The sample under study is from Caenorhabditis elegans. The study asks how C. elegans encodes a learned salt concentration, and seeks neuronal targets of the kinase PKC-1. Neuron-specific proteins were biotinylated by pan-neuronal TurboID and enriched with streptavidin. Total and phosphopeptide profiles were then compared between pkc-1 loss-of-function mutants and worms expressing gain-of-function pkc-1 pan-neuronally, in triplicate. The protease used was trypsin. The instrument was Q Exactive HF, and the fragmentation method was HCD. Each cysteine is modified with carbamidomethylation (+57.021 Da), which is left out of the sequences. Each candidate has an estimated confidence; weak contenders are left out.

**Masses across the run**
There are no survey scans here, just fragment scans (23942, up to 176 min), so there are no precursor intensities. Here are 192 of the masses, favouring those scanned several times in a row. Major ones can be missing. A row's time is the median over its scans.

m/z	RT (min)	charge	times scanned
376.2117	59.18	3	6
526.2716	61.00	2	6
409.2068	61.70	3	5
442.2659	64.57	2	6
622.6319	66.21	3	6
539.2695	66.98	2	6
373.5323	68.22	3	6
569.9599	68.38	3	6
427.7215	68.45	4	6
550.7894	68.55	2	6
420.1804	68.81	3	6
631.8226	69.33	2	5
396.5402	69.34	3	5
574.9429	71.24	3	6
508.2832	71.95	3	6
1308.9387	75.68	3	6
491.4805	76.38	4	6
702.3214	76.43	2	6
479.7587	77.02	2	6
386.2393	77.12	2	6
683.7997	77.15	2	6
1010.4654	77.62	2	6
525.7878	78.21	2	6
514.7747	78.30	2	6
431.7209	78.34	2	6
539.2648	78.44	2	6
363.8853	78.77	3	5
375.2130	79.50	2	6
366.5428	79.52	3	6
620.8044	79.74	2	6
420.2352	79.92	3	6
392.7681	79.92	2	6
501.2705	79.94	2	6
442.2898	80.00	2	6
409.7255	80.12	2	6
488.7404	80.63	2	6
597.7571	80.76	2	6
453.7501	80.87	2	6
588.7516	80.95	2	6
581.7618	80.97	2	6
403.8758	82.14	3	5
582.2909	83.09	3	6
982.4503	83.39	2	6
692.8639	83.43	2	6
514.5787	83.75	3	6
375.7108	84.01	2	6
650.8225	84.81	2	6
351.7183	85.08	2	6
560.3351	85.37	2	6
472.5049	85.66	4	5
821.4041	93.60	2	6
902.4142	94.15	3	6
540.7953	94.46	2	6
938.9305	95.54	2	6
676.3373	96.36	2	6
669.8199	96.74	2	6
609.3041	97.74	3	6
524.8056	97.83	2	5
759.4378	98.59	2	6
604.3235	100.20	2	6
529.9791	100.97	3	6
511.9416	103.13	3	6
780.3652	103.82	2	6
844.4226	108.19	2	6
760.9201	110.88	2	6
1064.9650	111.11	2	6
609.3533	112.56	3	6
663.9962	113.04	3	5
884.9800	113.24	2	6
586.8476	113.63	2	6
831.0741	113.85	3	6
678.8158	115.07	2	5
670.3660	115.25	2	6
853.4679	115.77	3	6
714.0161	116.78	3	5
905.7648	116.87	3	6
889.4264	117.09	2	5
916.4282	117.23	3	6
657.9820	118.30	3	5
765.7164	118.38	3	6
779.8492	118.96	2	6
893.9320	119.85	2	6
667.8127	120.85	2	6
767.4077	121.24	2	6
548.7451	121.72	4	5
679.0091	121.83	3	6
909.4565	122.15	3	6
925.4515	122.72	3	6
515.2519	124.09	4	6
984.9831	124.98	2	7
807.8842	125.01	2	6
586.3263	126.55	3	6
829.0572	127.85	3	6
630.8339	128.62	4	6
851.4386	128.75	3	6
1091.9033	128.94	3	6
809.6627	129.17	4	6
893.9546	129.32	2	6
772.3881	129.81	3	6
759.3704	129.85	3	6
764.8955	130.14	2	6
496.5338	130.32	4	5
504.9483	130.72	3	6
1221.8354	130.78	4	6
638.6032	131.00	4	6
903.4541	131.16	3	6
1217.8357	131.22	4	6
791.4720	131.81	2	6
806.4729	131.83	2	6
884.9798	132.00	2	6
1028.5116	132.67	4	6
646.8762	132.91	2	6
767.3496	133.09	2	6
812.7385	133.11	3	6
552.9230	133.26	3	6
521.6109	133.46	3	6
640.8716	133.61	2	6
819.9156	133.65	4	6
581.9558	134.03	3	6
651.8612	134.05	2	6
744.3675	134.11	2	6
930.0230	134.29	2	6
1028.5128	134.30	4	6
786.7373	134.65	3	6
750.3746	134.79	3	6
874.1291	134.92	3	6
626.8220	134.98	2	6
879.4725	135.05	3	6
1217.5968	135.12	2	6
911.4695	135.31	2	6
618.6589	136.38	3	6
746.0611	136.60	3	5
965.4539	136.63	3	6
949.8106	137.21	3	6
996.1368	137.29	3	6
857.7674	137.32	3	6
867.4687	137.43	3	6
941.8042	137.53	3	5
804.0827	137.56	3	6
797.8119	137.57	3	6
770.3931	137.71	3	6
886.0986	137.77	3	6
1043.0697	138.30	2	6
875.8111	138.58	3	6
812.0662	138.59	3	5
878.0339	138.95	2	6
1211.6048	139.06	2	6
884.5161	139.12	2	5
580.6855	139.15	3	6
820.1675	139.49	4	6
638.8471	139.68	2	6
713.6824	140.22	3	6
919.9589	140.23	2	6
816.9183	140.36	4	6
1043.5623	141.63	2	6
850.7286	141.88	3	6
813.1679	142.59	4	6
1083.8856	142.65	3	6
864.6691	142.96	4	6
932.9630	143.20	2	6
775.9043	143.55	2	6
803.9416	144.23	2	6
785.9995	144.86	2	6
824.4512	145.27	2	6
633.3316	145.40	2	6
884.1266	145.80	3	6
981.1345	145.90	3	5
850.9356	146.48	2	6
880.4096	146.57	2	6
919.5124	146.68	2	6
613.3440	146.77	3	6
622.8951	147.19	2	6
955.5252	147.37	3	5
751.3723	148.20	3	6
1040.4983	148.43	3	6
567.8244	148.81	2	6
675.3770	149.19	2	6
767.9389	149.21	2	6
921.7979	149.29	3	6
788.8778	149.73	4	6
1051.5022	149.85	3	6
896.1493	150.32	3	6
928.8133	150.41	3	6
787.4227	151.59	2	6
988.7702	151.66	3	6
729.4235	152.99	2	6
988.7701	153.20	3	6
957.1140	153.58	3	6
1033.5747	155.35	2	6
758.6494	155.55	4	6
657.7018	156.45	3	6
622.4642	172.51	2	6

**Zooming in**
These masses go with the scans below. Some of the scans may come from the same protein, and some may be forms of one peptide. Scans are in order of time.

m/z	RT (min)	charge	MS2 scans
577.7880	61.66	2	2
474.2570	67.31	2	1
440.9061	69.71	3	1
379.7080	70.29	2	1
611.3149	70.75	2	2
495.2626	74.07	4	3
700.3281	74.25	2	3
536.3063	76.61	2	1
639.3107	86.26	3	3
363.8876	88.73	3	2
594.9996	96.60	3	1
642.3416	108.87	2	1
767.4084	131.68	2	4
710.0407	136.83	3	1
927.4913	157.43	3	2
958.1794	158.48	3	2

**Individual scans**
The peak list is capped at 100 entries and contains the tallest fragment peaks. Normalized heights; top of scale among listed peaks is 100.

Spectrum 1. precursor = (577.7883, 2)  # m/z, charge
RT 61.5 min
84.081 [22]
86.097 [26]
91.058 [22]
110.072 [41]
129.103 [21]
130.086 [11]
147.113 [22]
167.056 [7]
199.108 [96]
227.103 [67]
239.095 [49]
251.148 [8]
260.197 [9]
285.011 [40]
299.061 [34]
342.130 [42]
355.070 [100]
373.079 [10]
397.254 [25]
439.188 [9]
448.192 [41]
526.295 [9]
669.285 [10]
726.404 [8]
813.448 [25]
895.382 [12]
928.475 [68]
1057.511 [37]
Ranked matches: no confident match

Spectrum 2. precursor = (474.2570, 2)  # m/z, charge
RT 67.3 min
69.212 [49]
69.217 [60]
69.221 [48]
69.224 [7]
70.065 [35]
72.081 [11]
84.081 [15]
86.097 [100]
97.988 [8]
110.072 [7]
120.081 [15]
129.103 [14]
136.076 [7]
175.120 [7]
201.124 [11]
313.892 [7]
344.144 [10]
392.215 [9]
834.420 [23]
Ranked matches: none found

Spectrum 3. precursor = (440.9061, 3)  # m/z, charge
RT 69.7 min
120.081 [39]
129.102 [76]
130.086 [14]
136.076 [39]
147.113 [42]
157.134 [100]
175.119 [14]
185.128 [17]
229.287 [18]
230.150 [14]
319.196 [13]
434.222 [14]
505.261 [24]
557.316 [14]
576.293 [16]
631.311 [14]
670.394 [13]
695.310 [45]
Ranked matches: {"TKDVLSTAADATK": "99%"}
Ion assignments:
  129.102 y1-H2O
  130.086 y1-NH3
  147.113 y1
  230.150 b2
  319.196 y3
  434.222 y4
  505.261 y5
  576.293 y6

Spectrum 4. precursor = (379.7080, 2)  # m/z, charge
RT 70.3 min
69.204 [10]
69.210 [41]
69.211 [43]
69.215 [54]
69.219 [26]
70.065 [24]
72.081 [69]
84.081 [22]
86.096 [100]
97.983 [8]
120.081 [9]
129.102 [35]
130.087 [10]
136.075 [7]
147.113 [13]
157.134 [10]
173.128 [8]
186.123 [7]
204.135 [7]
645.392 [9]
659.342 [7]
Ranked matches: no reliable match

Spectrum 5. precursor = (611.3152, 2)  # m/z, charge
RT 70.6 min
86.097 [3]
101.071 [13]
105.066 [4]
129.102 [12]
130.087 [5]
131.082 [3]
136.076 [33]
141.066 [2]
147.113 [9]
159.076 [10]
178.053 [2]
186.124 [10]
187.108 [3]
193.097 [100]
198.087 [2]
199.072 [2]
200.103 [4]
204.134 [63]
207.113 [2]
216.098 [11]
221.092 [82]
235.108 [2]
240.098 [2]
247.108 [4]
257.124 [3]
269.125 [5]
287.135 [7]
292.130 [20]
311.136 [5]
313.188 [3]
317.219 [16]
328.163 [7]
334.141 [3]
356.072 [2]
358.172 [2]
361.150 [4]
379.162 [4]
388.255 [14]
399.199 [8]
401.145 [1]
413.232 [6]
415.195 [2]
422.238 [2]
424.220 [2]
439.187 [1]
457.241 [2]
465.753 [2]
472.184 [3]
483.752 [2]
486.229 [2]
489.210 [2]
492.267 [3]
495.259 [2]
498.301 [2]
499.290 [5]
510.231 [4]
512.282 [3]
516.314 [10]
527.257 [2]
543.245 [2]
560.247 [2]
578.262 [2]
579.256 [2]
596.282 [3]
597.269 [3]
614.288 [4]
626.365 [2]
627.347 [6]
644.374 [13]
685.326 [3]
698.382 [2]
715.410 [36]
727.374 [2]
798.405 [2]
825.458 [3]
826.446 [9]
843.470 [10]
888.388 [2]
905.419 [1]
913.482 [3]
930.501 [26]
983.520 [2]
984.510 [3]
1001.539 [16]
Ranked matches: {"GYASQAQQAIGK": "99%"}
Ion assignments:
  86.097 imm L/I
  101.071 imm Q
  129.102 y1-H2O
  130.087 y1-NH3
  131.082 int AS-CO
  136.076 imm Y
  141.066 int AS-H2O
  147.113 y1
  159.076 int AS
  186.124 y2-H2O
  187.108 y2-NH3
  193.097 a2
  198.087 int SQ-H2O
  200.103 int QA
  204.134 y2
  207.113 int YA-CO
  216.098 int SQ
  221.092 b2
  235.108 int YA
  257.124 int QQ
  269.125 int ASQ-H2O
  287.135 int ASQ
  292.130 b3
  313.188 int QAI
  317.219 y3
  328.163 int QAQ
  358.172 int ASQA
  361.150 b4-H2O
  379.162 b4
  388.255 y4
  399.199 int AQQA
  415.195 int SQAQ
  422.238 y8++
  457.241 y9-NH3++
  465.753 y9++
  489.210 b5-H2O
  492.267 y10-H2O++
  499.290 y5-NH3
  516.314 y5
  560.247 b6-H2O
  578.262 b6
  627.347 y6-NH3
  644.374 y6
  698.382 y7-NH3
  715.410 y7
  826.446 y8-NH3
  843.470 y8
  888.388 b9-NH3
  905.419 b9
  913.482 y9-NH3
  930.501 y9
  983.520 y10-H2O
  984.510 y10-NH3
  1001.539 y10

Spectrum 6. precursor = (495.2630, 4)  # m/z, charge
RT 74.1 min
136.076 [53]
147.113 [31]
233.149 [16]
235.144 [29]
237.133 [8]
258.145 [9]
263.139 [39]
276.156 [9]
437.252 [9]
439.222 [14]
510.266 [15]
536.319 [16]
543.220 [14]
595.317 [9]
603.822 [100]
Ranked matches: {"IQGPNYVPGKKEDLYEK": "90%"}
Ion assignments:
  136.076 imm Y
  147.113 y1
  235.144 int YV-CO
  258.145 y2-H2O
  263.139 int YV
  276.156 y2
  439.222 y3
  510.266 b5
  603.822 y10++

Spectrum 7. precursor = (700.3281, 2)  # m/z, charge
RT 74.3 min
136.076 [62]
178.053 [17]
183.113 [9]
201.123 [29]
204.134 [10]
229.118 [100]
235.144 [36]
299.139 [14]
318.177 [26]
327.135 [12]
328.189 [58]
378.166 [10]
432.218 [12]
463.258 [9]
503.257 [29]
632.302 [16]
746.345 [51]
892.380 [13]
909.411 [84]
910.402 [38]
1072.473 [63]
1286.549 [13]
Ranked matches: {"IDVYYNEANNGK": "99%"}
Ion assignments:
  136.076 imm Y
  201.123 a2
  204.134 y2
  229.118 b2
  299.139 int YY-CO
  318.177 y3
  327.135 int YY
  328.189 b3
  378.166 int DVY
  432.218 y4
  503.257 y5
  632.302 y6
  746.345 y7
  892.380 y8-NH3
  909.411 y8
  1072.473 y9
  1286.549 y11

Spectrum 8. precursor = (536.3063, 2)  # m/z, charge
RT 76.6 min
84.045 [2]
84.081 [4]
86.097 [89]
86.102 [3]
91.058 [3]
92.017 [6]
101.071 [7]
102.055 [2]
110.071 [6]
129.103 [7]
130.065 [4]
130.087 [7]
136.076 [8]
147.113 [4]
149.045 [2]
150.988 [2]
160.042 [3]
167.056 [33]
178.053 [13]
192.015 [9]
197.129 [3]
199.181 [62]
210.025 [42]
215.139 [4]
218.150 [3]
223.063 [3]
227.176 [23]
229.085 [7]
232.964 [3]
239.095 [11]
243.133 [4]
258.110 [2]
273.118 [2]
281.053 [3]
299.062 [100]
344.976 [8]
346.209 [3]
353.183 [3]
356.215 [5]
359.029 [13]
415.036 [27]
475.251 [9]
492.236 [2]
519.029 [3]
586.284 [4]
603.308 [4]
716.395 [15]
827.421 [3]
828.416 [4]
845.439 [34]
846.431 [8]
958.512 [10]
Ranked matches: {"LLELQEQAK": "99%"}
Ion assignments:
  84.045 imm E-H2O
  84.081 imm K-NH3
  86.097 imm L/I
  101.071 imm Q
  102.055 imm E
  129.103 y1-H2O
  130.087 y1-NH3
  147.113 y1
  199.181 a2
  215.139 int LE-CO
  218.150 y2
  227.176 b2
  243.133 int LE
  258.110 int QE
  346.209 y3
  356.215 b3
  475.251 y4
  586.284 y5-NH3
  603.308 y5
  716.395 y6
  827.421 y7-H2O
  828.416 y7-NH3
  845.439 y7
  958.512 y8

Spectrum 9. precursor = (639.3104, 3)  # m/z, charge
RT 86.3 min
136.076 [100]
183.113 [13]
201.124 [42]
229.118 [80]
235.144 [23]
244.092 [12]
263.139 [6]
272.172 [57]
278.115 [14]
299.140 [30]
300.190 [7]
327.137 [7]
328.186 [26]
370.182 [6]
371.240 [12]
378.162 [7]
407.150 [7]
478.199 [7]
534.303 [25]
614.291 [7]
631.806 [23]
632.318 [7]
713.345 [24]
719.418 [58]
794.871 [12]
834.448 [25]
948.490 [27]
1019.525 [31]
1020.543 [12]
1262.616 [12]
Against scan 7, the neutral mass is about 516.27 Da heavier. Shared peaks include scan 7's b2 and b3. Moved by the same mass: that scan's y3 to 834.448 (y7 here), y4 to 948.490 (y8 here), y5 to 1019.525 (y9 here), y7 to 1262.616 (y11 here).
Ranked matches: {"IDVYYNEANN[Deamidated]GKYVPR": "99%"}
Ion assignments:
  136.076 imm Y
  201.124 a2
  229.118 b2
  235.144 int VY-CO
  244.092 int NE
  263.139 int VY
  272.172 y2
  278.115 int YN
  300.190 a3
  328.186 b3
  371.240 y3
  534.303 y4
  631.806 y11++
  713.345 y12++
  719.418 y6
  794.871 y13++
  834.448 y7
  948.490 y8
  1019.525 y9
  1262.616 y11

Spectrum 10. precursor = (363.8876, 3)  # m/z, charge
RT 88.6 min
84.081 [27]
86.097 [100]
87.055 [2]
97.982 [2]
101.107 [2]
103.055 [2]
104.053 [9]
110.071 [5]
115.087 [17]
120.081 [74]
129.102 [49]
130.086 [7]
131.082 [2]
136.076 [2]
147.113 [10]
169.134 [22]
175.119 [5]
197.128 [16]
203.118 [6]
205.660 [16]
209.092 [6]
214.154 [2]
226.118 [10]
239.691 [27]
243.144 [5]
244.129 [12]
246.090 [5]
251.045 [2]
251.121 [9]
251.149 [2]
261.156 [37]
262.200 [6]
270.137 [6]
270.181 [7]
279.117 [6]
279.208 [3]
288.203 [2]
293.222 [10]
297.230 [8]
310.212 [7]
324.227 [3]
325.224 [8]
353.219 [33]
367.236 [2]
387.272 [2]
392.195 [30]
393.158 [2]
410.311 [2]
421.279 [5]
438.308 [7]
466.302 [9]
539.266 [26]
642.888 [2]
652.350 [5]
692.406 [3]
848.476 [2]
Ranked matches: {"IKPVLFMNK": "99%"}
Ion assignments:
  84.081 imm K-NH3
  86.097 imm L/I
  87.055 imm N
  101.107 imm K
  104.053 imm M
  120.081 imm F
  129.102 y1-H2O
  130.086 y1-NH3
  131.082 y2++
  147.113 y1
  169.134 int PV-CO
  197.128 int PV
  243.144 y2-H2O
  244.129 y2-NH3
  246.090 int MN
  251.121 int FM-CO
  261.156 y2
  270.137 y4++
  279.117 int FM
  310.212 int PVL
  325.224 int KPV
  392.195 y3
  393.158 int FMN
  410.311 a4
  421.279 b4-NH3
  438.308 b4
  539.266 y4
  652.350 y5
  848.476 y7

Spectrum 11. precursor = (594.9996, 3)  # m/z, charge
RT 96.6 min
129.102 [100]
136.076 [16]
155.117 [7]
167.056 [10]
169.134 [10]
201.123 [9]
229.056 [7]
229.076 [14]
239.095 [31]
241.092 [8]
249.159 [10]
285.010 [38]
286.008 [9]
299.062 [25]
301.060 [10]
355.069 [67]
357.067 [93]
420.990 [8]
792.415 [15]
Ranked matches: no reliable match

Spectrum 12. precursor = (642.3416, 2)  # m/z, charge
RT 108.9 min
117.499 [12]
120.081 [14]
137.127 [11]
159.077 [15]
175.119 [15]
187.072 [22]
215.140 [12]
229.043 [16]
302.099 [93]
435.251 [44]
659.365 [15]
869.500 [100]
Ranked matches: {"DADLPLHFSIR": "99%"}
Ion assignments:
  120.081 imm F
  159.077 a2
  175.119 y1
  187.072 b2
  302.099 b3
  435.251 y7++
  659.365 y5
  869.500 y7

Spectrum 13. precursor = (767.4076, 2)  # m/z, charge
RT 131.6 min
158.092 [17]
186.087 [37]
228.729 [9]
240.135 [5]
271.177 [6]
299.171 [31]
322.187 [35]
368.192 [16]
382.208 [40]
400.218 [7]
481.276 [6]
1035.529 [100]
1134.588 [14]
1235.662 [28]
Ranked matches: {"NAITVPMSALVDFR": "90%"}
Ion assignments:
  158.092 a2
  186.087 b2
  271.177 a3
  299.171 b3
  322.187 y2
  382.208 b4-H2O
  400.218 b4
  481.276 b5-H2O
  1035.529 y9
  1134.588 y10

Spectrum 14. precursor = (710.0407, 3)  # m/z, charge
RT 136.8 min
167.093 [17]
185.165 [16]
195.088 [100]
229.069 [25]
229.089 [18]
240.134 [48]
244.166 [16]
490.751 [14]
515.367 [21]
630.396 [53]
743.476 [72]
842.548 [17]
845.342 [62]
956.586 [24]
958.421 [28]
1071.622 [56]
Ranked matches: {"GHYTEGAELVDNVLDVIRK": "99%"}
Ion assignments:
  167.093 a2
  195.088 b2
  515.367 y4
  630.396 y5
  743.476 y6
  842.548 y7
  845.342 b8
  956.586 y8
  958.421 b9
  1071.622 y9

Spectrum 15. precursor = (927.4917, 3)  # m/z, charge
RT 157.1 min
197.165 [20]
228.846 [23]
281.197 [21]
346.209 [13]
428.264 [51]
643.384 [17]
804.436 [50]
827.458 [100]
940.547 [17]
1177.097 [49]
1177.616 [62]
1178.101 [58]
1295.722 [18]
Ranked matches: {"KWLPAGDTMLQMIAFHLPSPVTAQK": "90%"}
Ion assignments:
  346.209 y3
  428.264 b3
  643.384 y6
  827.458 y8
  940.547 y9
  1177.097 y22++
  1295.722 y12

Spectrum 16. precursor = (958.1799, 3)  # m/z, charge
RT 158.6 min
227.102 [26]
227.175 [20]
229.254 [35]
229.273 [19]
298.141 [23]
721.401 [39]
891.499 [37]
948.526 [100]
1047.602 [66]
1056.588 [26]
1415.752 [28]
Ranked matches: {"LLEPVYLVEIQCPEAAVGGIYGVLNR": "90%"}
Ion assignments:
  227.102 int EP
  227.175 b2
  298.141 int PEA
  721.401 y6
  891.499 y8
  948.526 y9
  1047.602 y10
  1056.588 b9
  1415.752 y14

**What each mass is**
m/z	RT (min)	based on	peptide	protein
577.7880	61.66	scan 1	unassigned	-
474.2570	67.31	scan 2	unassigned	-
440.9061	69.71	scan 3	TKDVLSTAADATK	tpan-1
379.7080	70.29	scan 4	unassigned	-
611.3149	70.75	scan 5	GYASQAQQAIGK	tpan-1
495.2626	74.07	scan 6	IQGPNYVPGKKEDLYEK	eef-2
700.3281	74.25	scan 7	IDVYYNEANNGK	tbb-2
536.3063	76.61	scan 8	LLELQEQAK	tsn-1
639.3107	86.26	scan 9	IDVYYNEANN[Deamidated]GKYVPR	tbb-2
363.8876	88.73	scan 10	IKPVLFMNK	eef-2
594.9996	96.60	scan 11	unassigned	-
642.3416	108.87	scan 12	DADLPLHFSIR	lec-5
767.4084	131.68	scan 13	NAITVPMSALVDFR	plp-1
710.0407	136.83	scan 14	GHYTEGAELVDNVLDVIRK	tbb-2
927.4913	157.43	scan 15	KWLPAGDTMLQMIAFHLPSPVTAQK	eef-2
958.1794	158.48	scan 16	LLEPVYLVEIQCPEAAVGGIYGVLNR	eef-2

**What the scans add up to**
- Scans 3 and 5: 2 peptides of Antitoxin (tpan-1, Q9XXE2). These scans cover residues 16-40 of its 76 residues.
- Scans 6, 10, 15 and 16: 4 peptides of Elongation factor 2 (eef-2, P29691). These scans cover residues 163-171, 336-360, 423-439 and 734-759 of its 852 residues.
- Scans 7, 9 and 14: 3 peptides of Tubulin beta-2 chain (tbb-2, P52275). These scans cover residues 47-62 and 104-122 of its 450 residues.